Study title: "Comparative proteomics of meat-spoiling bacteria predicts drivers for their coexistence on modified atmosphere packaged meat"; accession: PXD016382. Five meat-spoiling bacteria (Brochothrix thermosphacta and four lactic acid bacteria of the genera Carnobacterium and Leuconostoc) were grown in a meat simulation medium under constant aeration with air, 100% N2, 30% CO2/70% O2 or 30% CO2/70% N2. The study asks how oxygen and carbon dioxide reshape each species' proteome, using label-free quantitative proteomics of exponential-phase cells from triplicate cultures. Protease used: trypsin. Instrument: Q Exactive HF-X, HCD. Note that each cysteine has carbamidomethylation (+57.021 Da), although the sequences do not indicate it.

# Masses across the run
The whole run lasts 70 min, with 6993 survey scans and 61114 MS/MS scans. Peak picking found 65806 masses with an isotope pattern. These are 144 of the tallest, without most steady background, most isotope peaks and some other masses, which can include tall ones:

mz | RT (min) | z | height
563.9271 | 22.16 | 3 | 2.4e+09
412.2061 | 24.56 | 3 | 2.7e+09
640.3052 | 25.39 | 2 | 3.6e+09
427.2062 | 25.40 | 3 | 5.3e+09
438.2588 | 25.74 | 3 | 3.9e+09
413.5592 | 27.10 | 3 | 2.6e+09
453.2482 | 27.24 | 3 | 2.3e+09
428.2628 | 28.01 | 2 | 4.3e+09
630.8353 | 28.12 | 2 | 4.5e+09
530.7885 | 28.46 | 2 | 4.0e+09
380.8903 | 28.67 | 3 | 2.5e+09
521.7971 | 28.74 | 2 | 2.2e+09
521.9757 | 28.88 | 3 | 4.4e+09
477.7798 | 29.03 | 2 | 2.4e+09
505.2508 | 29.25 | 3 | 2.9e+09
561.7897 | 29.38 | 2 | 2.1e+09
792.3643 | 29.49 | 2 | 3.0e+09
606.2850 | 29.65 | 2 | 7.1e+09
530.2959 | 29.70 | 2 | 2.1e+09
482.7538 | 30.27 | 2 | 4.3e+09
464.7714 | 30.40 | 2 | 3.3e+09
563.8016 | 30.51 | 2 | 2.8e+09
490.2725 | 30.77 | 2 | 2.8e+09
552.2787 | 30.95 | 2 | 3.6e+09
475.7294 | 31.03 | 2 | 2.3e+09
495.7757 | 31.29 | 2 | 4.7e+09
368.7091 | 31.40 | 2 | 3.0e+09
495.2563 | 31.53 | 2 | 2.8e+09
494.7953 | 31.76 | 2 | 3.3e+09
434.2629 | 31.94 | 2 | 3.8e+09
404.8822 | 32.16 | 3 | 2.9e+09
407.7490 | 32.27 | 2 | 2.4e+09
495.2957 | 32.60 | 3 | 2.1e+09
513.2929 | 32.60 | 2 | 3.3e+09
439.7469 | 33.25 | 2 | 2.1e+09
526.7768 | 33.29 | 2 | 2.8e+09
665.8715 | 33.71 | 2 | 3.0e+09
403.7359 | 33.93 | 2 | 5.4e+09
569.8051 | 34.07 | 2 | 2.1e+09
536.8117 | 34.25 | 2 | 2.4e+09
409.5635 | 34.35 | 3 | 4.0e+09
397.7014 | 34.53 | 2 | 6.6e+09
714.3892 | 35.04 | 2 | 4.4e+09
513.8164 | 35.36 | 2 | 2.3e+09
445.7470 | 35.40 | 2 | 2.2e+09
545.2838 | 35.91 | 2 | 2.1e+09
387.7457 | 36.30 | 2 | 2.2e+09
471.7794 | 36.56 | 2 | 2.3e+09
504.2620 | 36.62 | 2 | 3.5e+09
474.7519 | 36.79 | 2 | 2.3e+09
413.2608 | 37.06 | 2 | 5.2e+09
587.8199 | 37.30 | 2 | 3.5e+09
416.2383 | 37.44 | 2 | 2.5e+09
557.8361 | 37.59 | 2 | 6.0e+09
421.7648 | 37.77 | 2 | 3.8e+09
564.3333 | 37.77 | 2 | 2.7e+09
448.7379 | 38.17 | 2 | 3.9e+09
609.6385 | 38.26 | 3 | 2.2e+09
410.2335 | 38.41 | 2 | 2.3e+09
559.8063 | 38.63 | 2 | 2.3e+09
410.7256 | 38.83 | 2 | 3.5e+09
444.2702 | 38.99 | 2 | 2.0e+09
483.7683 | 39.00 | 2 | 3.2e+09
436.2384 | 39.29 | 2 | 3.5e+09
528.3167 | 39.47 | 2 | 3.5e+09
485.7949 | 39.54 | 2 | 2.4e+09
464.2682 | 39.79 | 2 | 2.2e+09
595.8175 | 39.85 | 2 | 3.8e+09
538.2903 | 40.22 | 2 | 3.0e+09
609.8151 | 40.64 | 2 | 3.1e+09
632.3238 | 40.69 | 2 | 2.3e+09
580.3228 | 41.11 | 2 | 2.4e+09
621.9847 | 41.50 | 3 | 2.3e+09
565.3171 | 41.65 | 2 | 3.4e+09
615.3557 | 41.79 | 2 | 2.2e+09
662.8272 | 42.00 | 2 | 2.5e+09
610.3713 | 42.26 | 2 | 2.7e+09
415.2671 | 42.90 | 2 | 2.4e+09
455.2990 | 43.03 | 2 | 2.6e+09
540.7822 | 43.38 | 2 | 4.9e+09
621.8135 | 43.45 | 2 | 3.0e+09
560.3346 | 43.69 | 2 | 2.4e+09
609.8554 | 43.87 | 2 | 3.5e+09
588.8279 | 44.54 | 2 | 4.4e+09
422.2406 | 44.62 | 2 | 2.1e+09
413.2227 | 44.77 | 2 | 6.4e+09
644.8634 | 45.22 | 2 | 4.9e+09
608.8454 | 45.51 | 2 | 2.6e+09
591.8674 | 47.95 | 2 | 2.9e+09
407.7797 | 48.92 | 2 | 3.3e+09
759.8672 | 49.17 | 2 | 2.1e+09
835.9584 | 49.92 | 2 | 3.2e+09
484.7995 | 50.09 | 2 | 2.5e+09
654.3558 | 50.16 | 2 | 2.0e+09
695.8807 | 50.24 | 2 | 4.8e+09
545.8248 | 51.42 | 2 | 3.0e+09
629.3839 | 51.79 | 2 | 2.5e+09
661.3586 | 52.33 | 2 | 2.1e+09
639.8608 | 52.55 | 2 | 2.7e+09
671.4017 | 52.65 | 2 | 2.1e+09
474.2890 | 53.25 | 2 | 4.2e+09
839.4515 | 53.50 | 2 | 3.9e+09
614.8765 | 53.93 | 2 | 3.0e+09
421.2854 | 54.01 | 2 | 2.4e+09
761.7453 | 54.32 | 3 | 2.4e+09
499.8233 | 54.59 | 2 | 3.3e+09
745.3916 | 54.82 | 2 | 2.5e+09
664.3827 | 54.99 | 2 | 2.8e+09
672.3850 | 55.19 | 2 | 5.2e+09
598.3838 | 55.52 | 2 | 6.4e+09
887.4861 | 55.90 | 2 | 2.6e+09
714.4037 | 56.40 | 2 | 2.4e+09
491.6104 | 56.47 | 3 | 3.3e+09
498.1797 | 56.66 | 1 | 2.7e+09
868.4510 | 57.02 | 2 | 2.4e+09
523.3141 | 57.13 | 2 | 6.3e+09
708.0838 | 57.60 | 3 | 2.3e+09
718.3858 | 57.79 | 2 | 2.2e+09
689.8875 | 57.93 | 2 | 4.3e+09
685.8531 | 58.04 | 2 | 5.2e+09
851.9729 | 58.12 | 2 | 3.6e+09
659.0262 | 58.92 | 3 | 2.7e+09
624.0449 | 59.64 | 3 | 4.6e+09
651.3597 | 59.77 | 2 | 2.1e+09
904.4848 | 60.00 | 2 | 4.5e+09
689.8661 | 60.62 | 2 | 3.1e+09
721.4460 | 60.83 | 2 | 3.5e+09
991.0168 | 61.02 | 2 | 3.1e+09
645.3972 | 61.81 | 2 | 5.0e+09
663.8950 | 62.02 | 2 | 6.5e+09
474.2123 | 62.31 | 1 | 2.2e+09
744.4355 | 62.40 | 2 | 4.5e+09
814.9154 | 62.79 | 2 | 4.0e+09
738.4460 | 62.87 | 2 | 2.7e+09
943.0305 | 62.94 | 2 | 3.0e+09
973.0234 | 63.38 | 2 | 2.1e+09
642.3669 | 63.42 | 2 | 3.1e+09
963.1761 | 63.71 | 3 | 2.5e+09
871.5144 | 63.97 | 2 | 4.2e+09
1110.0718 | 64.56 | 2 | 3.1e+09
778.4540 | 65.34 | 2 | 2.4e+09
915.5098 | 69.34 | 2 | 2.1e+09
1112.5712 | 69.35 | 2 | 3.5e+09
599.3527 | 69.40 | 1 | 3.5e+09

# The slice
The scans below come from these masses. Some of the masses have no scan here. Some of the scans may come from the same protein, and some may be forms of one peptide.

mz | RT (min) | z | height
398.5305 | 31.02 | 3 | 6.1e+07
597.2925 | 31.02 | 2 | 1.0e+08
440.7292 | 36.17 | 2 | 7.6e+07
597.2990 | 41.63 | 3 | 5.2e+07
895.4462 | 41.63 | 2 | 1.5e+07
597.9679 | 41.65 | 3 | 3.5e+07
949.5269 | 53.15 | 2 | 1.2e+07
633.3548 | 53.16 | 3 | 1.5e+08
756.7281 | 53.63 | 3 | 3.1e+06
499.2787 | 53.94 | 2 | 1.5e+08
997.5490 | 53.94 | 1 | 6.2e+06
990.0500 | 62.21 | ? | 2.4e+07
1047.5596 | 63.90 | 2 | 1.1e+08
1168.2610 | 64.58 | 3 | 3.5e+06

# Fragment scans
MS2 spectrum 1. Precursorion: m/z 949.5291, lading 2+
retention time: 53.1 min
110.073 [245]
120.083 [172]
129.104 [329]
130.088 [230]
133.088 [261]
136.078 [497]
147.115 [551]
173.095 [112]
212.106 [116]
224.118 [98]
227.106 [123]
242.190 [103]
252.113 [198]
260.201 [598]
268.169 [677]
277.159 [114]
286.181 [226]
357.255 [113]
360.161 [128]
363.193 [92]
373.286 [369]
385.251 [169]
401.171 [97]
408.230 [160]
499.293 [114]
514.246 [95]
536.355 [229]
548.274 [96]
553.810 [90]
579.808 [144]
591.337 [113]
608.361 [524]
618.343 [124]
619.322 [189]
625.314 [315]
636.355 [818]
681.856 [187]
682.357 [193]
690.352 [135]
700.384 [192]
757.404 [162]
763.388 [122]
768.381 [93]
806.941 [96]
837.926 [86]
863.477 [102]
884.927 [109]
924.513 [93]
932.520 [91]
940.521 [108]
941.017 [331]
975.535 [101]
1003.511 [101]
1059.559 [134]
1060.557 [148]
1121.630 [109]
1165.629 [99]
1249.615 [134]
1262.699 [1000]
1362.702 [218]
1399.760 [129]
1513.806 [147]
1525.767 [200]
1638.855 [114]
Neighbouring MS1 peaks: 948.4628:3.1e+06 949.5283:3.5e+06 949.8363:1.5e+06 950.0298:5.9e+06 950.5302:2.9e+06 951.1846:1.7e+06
Suggested sequence: ATLVNHPELNCLYLLK
Confidence in the match: 99%
Alternative assignments: none
Source protein: Antibiotic biosynthesis monooxygenase (CKN69_08205, A0A2R7ZZA3)
Peak annotations: 110.073 imm. H | 129.104 y1-H2O | 130.088 y1-NH3 | 136.078 imm. Y | 147.115 y1 | 173.095 b2 | 224.118 internal NH-CO | 227.106 internal PE | 242.190 y2-H2O | 252.113 internal NH | 260.201 y2 | 268.169 b3-H2O | 277.159 internal LY | 286.181 b3 | 357.255 a4 | 373.286 y3 | 385.251 b4 | 499.293 b5 | 536.355 y4 | 608.361 a6 | 618.343 b6-H2O | 619.322 b6-NH3 | 625.314 b11 2+ | 636.355 b6 | 681.856 b12 2+ | 682.357 b12 2+ isotope | 700.384 y11 2+ | 757.404 y12 2+ | 763.388 b13 2+ | 806.941 y13 2+ | 863.477 y14 2+ | 940.521 p-H2O 2+ | 941.017 p-NH3 2+ | 975.535 b9 | 1249.615 b11 | 1262.699 y10 | 1362.702 b12 | 1399.760 y11 | 1513.806 y12 | 1525.767 b13 | 1638.855 b14
Likely interfering peptide: GDDLIVSHGNGPQVGNLLLQQAAANSEK (3+, m/z 949.16): 363.193 y3 | 401.171 b4 | 548.274 y5 | 690.352 y7 | 1059.559 y10

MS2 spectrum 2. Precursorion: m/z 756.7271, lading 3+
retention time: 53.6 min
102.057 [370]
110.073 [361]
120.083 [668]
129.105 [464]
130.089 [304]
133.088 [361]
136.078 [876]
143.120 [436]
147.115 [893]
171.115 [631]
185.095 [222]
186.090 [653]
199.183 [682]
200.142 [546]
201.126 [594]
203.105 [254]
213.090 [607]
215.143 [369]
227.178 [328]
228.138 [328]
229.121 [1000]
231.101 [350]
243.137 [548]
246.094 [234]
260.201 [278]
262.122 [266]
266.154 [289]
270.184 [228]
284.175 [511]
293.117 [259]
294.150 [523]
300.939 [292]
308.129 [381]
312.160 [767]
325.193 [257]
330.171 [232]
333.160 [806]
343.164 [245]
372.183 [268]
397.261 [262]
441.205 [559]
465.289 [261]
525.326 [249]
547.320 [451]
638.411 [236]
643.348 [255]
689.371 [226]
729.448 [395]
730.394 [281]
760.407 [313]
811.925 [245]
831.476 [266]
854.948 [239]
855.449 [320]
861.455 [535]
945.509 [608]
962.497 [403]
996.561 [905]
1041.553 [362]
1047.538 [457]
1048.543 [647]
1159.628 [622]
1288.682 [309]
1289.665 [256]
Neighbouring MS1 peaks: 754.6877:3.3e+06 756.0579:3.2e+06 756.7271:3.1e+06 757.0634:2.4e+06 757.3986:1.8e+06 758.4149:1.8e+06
Suggested sequence: ETVEVSYGLEYGSDVLQIHK with an M+2 precursor
Confidence in the match: 90%
Alternative assignments: none
Source protein: Adenine phosphoribosyltransferase (apt, A0A2R8A0D0)
Peak annotations: 102.057 a1 | 110.073 imm. H | 129.105 y1-H2O | 130.089 y1-NH3 | 136.078 imm. Y | 147.115 y1 | 203.105 a2 | 213.090 b2-H2O | 231.101 b2 | 284.175 y2 | 308.129 internal SYG | 312.160 b3-H2O | 330.171 b3 | 397.261 y3 | 441.205 b4-H2O | 525.326 y4 | 638.411 y5 | 854.948 y15 2+ | 855.449 y15 2+ isotope | 996.561 y9 | 1159.628 y10 | 1288.682 y11

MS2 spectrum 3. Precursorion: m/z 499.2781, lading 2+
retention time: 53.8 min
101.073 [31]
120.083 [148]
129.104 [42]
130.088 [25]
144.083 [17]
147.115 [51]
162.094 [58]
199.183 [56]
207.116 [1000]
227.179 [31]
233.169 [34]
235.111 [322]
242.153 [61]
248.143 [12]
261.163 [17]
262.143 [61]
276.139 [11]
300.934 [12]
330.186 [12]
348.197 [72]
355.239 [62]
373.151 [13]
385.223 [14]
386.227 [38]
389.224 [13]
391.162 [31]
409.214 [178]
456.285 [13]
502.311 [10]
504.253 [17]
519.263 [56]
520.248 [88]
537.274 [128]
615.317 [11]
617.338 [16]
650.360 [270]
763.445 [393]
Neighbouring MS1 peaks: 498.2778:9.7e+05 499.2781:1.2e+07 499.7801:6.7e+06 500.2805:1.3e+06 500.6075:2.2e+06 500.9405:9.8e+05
Suggested sequence: SFLLQFDK
Confidence in the match: 99%
Alternative assignments: none
Source protein: Antibiotic biosynthesis monooxygenase (CKN69_08205, A0A2R7ZZA3)
Peak annotations: 101.073 imm. Q | 120.083 imm. F | 129.104 y1-H2O | 130.088 y1-NH3 | 147.115 y1 | 199.183 internal LL-CO | 207.116 a2 | 227.179 internal LL | 233.169 internal FL-CO | 235.111 b2 | 242.153 internal LQ | 248.143 internal QF-CO | 261.163 internal FL | 262.143 y2 | 276.139 internal QF | 330.186 b3-H2O | 348.197 b3 | 355.239 internal LLQ | 389.224 internal LQF | 409.214 y3 | 502.311 internal FLLQ | 504.253 internal LQFD | 519.263 y4-H2O | 520.248 y4-NH3 | 537.274 y4 | 650.360 y5 | 763.445 y6

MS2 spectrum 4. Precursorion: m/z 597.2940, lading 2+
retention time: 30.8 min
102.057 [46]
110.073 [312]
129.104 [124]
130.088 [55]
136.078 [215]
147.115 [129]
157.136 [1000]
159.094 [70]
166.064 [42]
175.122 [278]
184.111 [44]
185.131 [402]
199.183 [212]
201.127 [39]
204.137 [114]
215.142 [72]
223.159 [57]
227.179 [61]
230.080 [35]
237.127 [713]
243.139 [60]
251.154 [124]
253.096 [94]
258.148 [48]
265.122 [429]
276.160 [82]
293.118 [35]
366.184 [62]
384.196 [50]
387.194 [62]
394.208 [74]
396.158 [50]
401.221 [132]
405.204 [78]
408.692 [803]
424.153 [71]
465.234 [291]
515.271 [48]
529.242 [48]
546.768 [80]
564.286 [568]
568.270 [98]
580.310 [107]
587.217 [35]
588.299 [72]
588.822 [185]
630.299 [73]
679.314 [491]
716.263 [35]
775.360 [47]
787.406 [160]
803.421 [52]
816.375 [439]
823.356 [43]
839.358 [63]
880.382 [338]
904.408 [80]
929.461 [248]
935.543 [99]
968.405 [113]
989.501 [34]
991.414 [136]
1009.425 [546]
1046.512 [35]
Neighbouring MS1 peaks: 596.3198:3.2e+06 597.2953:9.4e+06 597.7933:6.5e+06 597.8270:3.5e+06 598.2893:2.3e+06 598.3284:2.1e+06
Suggested sequence: TYLHDYPER
Confidence in the match: 99%
Alternative assignments: none
Source protein: Antibiotic biosynthesis monooxygenase (CKN69_08205, A0A2R7ZZA3)
Peak annotations: 102.057 imm. E | 110.073 imm. H | 136.078 imm. Y | 175.122 y1 | 223.159 internal LH-CO | 237.127 a2 | 251.154 internal LH | 253.096 internal HD | 265.122 b2 | 366.184 internal LHD | 384.196 y3-NH3 | 401.221 y3 | 408.692 y6 2+ | 465.234 y7 2+ | 515.271 b4 | 546.768 y8 2+ | 564.286 y4 | 630.299 b5 | 679.314 y5 | 816.375 y6 | 929.461 y7

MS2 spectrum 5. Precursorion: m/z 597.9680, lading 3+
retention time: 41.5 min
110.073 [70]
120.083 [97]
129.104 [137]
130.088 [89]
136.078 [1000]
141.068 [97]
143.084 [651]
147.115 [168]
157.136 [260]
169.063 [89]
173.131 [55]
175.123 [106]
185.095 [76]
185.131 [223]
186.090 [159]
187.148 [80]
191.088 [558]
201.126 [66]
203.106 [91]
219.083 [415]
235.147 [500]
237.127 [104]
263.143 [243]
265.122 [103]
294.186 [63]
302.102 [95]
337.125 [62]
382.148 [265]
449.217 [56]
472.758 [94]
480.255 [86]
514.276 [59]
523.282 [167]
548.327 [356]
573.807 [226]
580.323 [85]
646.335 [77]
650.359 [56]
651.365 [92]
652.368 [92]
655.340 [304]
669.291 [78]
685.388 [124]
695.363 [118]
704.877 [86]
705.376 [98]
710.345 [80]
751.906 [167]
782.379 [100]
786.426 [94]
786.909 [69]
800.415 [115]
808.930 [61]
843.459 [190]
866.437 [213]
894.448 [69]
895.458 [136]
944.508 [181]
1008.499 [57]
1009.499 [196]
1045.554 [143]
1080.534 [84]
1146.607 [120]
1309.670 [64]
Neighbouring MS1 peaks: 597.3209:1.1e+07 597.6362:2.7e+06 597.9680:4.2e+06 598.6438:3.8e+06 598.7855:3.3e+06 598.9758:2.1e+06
Suggested sequence: SMYVYTTTGTHPYLR with an M+2 precursor
Confidence in the match: 99%
Alternative assignments: none
Source protein: Antibiotic biosynthesis monooxygenase (CKN69_08205, A0A2R7ZZA3)
Peak annotations: 110.073 imm. H | 136.078 imm. Y | 175.123 y1 | 185.095 internal TT-H2O | 191.088 a2 | 203.106 internal TT | 219.083 b2 | 235.147 internal YV-CO | 237.127 internal YT-CO | 263.143 internal YV | 265.122 internal YT | 382.148 b3 | 472.758 y8 2+ | 514.276 y9-H2O 2+ | 523.282 y9 2+ | 548.327 y4 | 573.807 y10 2+ | 646.335 y11-H2O 2+ | 655.340 y11 2+ | 685.388 y5 | 704.877 y12 2+ | 705.376 y12 2+ isotope | 843.459 y7 | 944.508 y8 | 1045.554 y9 | 1146.607 y10 | 1309.670 y11

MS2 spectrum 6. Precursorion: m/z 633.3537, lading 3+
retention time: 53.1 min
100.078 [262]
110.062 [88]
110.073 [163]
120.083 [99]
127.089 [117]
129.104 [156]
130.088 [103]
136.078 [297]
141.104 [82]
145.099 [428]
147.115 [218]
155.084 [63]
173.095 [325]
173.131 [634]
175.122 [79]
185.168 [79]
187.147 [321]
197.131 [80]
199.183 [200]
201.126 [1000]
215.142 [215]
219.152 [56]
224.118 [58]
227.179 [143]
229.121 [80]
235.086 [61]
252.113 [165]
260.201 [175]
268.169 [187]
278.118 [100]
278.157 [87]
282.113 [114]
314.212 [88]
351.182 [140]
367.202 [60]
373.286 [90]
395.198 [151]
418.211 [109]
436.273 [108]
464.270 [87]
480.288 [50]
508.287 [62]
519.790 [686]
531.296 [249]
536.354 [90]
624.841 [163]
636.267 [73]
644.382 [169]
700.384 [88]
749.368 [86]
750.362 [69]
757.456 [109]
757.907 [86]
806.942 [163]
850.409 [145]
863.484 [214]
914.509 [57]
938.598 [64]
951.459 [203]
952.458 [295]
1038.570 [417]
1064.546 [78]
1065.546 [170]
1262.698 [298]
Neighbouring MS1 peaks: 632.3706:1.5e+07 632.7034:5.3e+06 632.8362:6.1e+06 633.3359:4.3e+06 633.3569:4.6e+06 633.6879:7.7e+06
The same neutral mass as scan 1, at another charge and at about the same time. The peaks in common include that scan's y1, y2, y3, y4, y10, y11 2+, y13 2+ and y14 2+.
Suggested sequence: ATLVNHPELNCLYLLK
Confidence in the match: 99%
Alternative assignments: none
Source protein: Antibiotic biosynthesis monooxygenase (CKN69_08205, A0A2R7ZZA3)
Peak annotations: 110.073 imm. H | 129.104 y1-H2O | 130.088 y1-NH3 | 136.078 imm. Y | 145.099 a2 | 147.115 y1 | 155.084 b2-H2O | 173.095 b2 | 187.147 y3 2+ | 260.201 y2 | 268.169 b3-H2O | 351.182 internal VNH | 373.286 y3 | 464.270 internal LVNH | 536.354 y4 | 700.384 y11 2+ | 806.942 y13 2+ | 863.484 y14 2+ | 1262.698 y10
Likely interfering peptide: SLLTTLNEDMK (2+, m/z 632.84): 201.126 b2 | 278.157 y2 | 314.212 b3 | 850.409 y7 | 951.459 y8 | 1064.546 y9

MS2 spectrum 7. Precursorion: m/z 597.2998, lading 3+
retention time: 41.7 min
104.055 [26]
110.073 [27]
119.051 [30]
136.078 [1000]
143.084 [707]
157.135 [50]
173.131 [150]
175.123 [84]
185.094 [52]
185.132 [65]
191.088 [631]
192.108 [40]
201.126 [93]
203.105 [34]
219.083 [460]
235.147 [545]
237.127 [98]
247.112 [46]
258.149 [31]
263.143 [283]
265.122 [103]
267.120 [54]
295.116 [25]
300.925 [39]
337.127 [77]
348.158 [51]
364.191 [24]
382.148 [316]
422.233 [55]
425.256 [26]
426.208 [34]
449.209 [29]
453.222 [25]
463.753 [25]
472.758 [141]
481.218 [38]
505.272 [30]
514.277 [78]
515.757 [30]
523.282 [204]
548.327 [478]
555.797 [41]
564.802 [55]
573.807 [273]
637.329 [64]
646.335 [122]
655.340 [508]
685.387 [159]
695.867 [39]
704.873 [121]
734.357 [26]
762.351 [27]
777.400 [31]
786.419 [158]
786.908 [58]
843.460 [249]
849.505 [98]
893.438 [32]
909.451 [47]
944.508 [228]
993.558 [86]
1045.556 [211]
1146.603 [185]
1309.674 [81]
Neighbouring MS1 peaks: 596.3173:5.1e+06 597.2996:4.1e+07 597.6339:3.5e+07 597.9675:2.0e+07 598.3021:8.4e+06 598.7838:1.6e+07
Suggested sequence: SMYVYTTTGTHPYLR
Confidence in the match: 99%
Alternative assignments: none
Source protein: Antibiotic biosynthesis monooxygenase (CKN69_08205, A0A2R7ZZA3)
Peak annotations: 104.055 imm. M | 110.073 imm. H | 136.078 imm. Y | 175.123 y1 | 185.094 internal TT-H2O | 191.088 a2 | 203.105 internal TT | 219.083 b2 | 235.147 internal YV-CO | 237.127 internal YT-CO | 247.112 internal YT-H2O | 263.143 internal YV | 265.122 internal YT | 267.120 internal MY-CO | 295.116 internal MY | 364.191 internal VYT | 382.148 b3 | 422.233 y7 2+ | 426.208 internal YVY | 453.222 a4 | 463.753 y8-H2O 2+ | 472.758 y8 2+ | 481.218 b4 | 514.277 y9-H2O 2+ | 523.282 y9 2+ | 548.327 y4 | 564.802 y10-H2O 2+ | 573.807 y10 2+ | 646.335 y11-H2O 2+ | 655.340 y11 2+ | 685.387 y5 | 695.867 y12-H2O 2+ | 704.873 y12 2+ | 777.400 y13-H2O 2+ | 843.460 y7 | 944.508 y8 | 1045.556 y9 | 1146.603 y10 | 1309.674 y11

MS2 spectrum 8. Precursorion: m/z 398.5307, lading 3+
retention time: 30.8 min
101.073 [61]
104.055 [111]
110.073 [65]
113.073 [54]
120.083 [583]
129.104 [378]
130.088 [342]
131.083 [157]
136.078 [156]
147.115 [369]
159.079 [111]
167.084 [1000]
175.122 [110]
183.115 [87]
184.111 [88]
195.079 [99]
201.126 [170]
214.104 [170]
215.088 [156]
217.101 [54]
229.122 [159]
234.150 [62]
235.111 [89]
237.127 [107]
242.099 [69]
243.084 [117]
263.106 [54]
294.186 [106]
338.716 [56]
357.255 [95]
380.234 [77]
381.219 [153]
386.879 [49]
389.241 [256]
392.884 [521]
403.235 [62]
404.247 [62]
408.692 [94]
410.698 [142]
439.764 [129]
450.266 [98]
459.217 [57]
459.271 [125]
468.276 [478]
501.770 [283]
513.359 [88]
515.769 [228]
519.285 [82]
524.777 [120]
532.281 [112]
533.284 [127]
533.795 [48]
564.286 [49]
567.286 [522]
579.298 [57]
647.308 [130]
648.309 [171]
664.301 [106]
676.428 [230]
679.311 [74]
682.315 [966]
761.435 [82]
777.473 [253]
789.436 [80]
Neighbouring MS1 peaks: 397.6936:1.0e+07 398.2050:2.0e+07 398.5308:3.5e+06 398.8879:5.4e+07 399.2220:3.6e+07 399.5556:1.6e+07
Same neutral mass as scan 4, at another charge and at about the same time. Shared peaks include scan 4's y1, y4, y5 and y6 2+.
Suggested sequence: TYLHDYPER
Confidence in the match: 90%
Alternative assignments: none
Source protein: Antibiotic biosynthesis monooxygenase (CKN69_08205, A0A2R7ZZA3)
Peak annotations: 110.073 imm. H | 136.078 imm. Y | 175.122 y1 | 237.127 a2 | 408.692 y6 2+ | 564.286 y4 | 679.311 y5

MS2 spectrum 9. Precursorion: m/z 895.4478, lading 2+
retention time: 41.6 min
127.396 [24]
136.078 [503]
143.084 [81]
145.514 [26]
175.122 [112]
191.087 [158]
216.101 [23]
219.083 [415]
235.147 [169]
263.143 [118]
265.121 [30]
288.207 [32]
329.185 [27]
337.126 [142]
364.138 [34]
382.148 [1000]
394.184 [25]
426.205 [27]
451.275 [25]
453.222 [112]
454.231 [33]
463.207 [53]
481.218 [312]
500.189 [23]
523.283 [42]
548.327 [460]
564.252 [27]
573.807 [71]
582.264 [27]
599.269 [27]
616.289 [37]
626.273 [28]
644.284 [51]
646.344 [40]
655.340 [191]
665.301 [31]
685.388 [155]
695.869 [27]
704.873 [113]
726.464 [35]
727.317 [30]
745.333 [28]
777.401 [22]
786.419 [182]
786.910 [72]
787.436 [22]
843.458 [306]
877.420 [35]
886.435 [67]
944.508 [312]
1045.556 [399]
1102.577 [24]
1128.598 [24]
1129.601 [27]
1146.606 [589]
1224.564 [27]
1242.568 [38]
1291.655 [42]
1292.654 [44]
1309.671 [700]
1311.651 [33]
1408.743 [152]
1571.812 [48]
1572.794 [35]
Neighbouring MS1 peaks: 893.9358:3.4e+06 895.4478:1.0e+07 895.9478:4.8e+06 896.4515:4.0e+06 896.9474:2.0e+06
Same neutral mass as scan 7, in a different charge state and at about the same time. The peaks in common include that scan's y8, y9, y9 2+, y10, y10 2+, y11, y11 2+ and y12 2+.
Suggested sequence: SMYVYTTTGTHPYLR
Confidence in the match: 99%
Alternative assignments: none
Source protein: Antibiotic biosynthesis monooxygenase (CKN69_08205, A0A2R7ZZA3)
Peak annotations: 136.078 imm. Y | 175.122 y1 | 191.087 a2 | 219.083 b2 | 235.147 internal YV-CO | 263.143 internal YV | 265.121 internal YT | 288.207 y2 | 364.138 b3-H2O | 382.148 b3 | 394.184 internal MYV | 426.205 internal YVY | 451.275 y3 | 453.222 a4 | 463.207 b4-H2O | 481.218 b4 | 523.283 y9 2+ | 548.327 y4 | 573.807 y10 2+ | 616.289 a5 | 626.273 b5-H2O | 644.284 b5 | 655.340 y11 2+ | 685.388 y5 | 695.869 y12-H2O 2+ | 704.873 y12 2+ | 727.317 b6-H2O | 745.333 b6 | 777.401 y13-H2O 2+ | 843.458 y7 | 886.435 p-H2O 2+ | 944.508 y8 | 1045.556 y9 | 1128.598 y10-H2O | 1129.601 y10-H2O isotope | 1146.606 y10 | 1242.568 b11 | 1291.655 y11-H2O | 1292.654 y11-NH3 | 1309.671 y11 | 1408.743 y12 | 1571.812 y13

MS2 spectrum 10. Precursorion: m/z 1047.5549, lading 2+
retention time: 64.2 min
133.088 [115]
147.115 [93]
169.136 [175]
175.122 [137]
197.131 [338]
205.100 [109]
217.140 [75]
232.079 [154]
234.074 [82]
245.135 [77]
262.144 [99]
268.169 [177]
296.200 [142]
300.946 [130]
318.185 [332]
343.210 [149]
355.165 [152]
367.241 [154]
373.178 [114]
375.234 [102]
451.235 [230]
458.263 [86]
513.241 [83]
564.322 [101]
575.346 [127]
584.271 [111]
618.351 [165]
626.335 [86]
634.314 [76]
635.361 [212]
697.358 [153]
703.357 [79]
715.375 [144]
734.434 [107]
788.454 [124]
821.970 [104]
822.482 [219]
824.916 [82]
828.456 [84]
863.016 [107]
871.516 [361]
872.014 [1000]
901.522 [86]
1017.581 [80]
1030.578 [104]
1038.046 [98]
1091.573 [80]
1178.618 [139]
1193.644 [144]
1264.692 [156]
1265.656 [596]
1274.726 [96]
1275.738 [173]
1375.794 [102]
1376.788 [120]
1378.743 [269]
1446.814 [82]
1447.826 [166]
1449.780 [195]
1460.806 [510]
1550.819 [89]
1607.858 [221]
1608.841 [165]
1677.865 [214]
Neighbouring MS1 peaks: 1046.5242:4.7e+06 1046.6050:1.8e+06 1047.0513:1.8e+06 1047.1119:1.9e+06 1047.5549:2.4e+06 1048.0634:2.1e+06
Suggested sequence: GFIVGCPVAYELGIGFAPAR
Confidence in the match: 90%
Alternative assignments: none
Source protein: Adenine phosphoribosyltransferase (apt, A0A2R8A0D0)
Peak annotations: 175.122 y1 | 205.100 b2 | 268.169 internal PVA | 318.185 b3 | 343.210 y3 | 618.351 y6 | 634.314 b6 | 788.454 y8 | 901.522 y9 | 1030.578 y10 | 1193.644 y11 | 1264.692 y12 | 1460.806 y14 | 1677.865 y16

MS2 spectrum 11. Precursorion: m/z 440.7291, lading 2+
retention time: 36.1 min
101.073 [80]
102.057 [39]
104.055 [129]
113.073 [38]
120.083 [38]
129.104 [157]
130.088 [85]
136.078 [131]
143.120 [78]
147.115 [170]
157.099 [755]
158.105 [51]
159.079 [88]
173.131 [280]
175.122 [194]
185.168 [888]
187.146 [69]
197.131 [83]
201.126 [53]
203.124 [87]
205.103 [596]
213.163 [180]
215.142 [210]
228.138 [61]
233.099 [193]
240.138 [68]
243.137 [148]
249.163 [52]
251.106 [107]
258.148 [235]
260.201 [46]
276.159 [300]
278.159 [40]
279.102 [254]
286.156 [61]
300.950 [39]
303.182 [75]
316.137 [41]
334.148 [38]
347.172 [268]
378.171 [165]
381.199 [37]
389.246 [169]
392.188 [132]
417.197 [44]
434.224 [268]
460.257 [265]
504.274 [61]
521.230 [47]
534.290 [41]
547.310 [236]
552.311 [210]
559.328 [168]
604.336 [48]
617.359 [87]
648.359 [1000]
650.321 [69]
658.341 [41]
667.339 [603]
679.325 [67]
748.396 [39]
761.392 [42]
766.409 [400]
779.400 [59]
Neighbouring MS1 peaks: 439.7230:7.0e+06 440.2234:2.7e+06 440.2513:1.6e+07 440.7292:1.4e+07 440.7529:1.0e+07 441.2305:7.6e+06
Suggested sequence: TMTLMQR
Confidence in the match: 99%
Alternative assignments: none
Source protein: Antibiotic biosynthesis monooxygenase (CKN69_08205, A0A2R7ZZA3)
Peak annotations: 101.073 imm. Q | 104.055 imm. M | 175.122 y1 | 205.103 a2 | 233.099 b2 | 286.156 y2-NH3 | 303.182 y2 | 316.137 b3-H2O | 334.148 b3 | 381.199 y6-H2O 2+ | 417.197 y3-NH3 | 434.224 y3 | 547.310 y4 | 648.359 y5 | 761.392 y6-H2O | 779.400 y6

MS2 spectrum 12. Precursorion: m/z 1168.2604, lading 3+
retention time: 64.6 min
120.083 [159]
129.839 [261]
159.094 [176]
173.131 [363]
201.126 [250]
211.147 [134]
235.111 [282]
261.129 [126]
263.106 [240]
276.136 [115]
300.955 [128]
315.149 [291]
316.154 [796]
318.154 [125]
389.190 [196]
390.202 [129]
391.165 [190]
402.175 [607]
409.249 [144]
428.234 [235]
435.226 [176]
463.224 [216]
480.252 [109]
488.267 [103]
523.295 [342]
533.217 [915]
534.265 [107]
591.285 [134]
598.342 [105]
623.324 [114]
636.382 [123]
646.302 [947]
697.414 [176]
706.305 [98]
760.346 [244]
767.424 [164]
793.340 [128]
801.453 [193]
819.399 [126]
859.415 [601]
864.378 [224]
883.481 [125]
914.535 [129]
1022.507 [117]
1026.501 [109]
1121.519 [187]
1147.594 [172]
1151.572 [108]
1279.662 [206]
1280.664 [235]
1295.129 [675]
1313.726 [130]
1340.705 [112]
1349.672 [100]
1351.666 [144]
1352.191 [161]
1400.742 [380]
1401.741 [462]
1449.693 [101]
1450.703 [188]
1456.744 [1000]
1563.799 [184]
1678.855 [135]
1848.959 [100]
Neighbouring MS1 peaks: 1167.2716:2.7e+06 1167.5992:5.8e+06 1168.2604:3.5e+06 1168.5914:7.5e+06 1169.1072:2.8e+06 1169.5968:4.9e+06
Suggested sequence: SIDFQPLLPYVADHQSQSSEITYADVFYIR
Confidence in the match: 90%
Alternative assignments: none
Source protein: Antibiotic biosynthesis monooxygenase (CKN69_08205, A0A2R7ZZA3)
Peak annotations: 120.083 imm. F | 173.131 a2 | 201.126 b2 | 316.154 b3 | 391.165 internal DFQ | 435.226 a4 | 463.224 b4 | 523.295 internal VFYI | 591.285 b5 | 598.342 y4 | 697.414 y5 | 883.481 y7 | 1022.507 y17 2+ | 1147.594 y9 | 1295.129 y22 2+ | 1351.666 y23 2+ | 1456.744 y25 2+ | 1563.799 y13

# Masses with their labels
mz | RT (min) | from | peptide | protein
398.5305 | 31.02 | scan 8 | TYLHDYPER | Antibiotic biosynthesis monooxygenase (A0A2R7ZZA3)
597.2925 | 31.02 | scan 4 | TYLHDYPER | Antibiotic biosynthesis monooxygenase (A0A2R7ZZA3)
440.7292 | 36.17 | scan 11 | TMTLMQR | Antibiotic biosynthesis monooxygenase (A0A2R7ZZA3)
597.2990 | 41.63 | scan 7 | SMYVYTTTGTHPYLR | Antibiotic biosynthesis monooxygenase (A0A2R7ZZA3)
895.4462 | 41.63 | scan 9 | SMYVYTTTGTHPYLR | Antibiotic biosynthesis monooxygenase (A0A2R7ZZA3)
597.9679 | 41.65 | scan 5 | SMYVYTTTGTHPYLR with an M+2 precursor | Antibiotic biosynthesis monooxygenase (A0A2R7ZZA3)
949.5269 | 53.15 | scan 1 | ATLVNHPELNCLYLLK | Antibiotic biosynthesis monooxygenase (A0A2R7ZZA3)
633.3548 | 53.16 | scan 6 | ATLVNHPELNCLYLLK | Antibiotic biosynthesis monooxygenase (A0A2R7ZZA3)
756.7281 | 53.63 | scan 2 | ETVEVSYGLEYGSDVLQIHK with an M+2 precursor | apt
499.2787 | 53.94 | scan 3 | SFLLQFDK | Antibiotic biosynthesis monooxygenase (A0A2R7ZZA3)
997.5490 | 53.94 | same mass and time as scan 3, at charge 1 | SFLLQFDK | Antibiotic biosynthesis monooxygenase (A0A2R7ZZA3)
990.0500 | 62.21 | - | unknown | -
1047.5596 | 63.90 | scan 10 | GFIVGCPVAYELGIGFAPAR | apt
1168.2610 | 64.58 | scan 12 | SIDFQPLLPYVADHQSQSSEITYADVFYIR | Antibiotic biosynthesis monooxygenase (A0A2R7ZZA3)

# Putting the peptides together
- Scans 1, 3, 4, 5, 6, 7, 8, 9, 11 and 12: 6 peptides of Antibiotic biosynthesis monooxygenase (CKN69_08205, A0A2R7ZZA3). These scans cover residues 2-32, 86-93, 96-111 and 136-165 of its 165 residues.
- Scans 2 and 10: 2 peptides of Adenine phosphoribosyltransferase (apt, A0A2R8A0D0). These scans cover residues 59-78 and 86-105 of its 170 residues.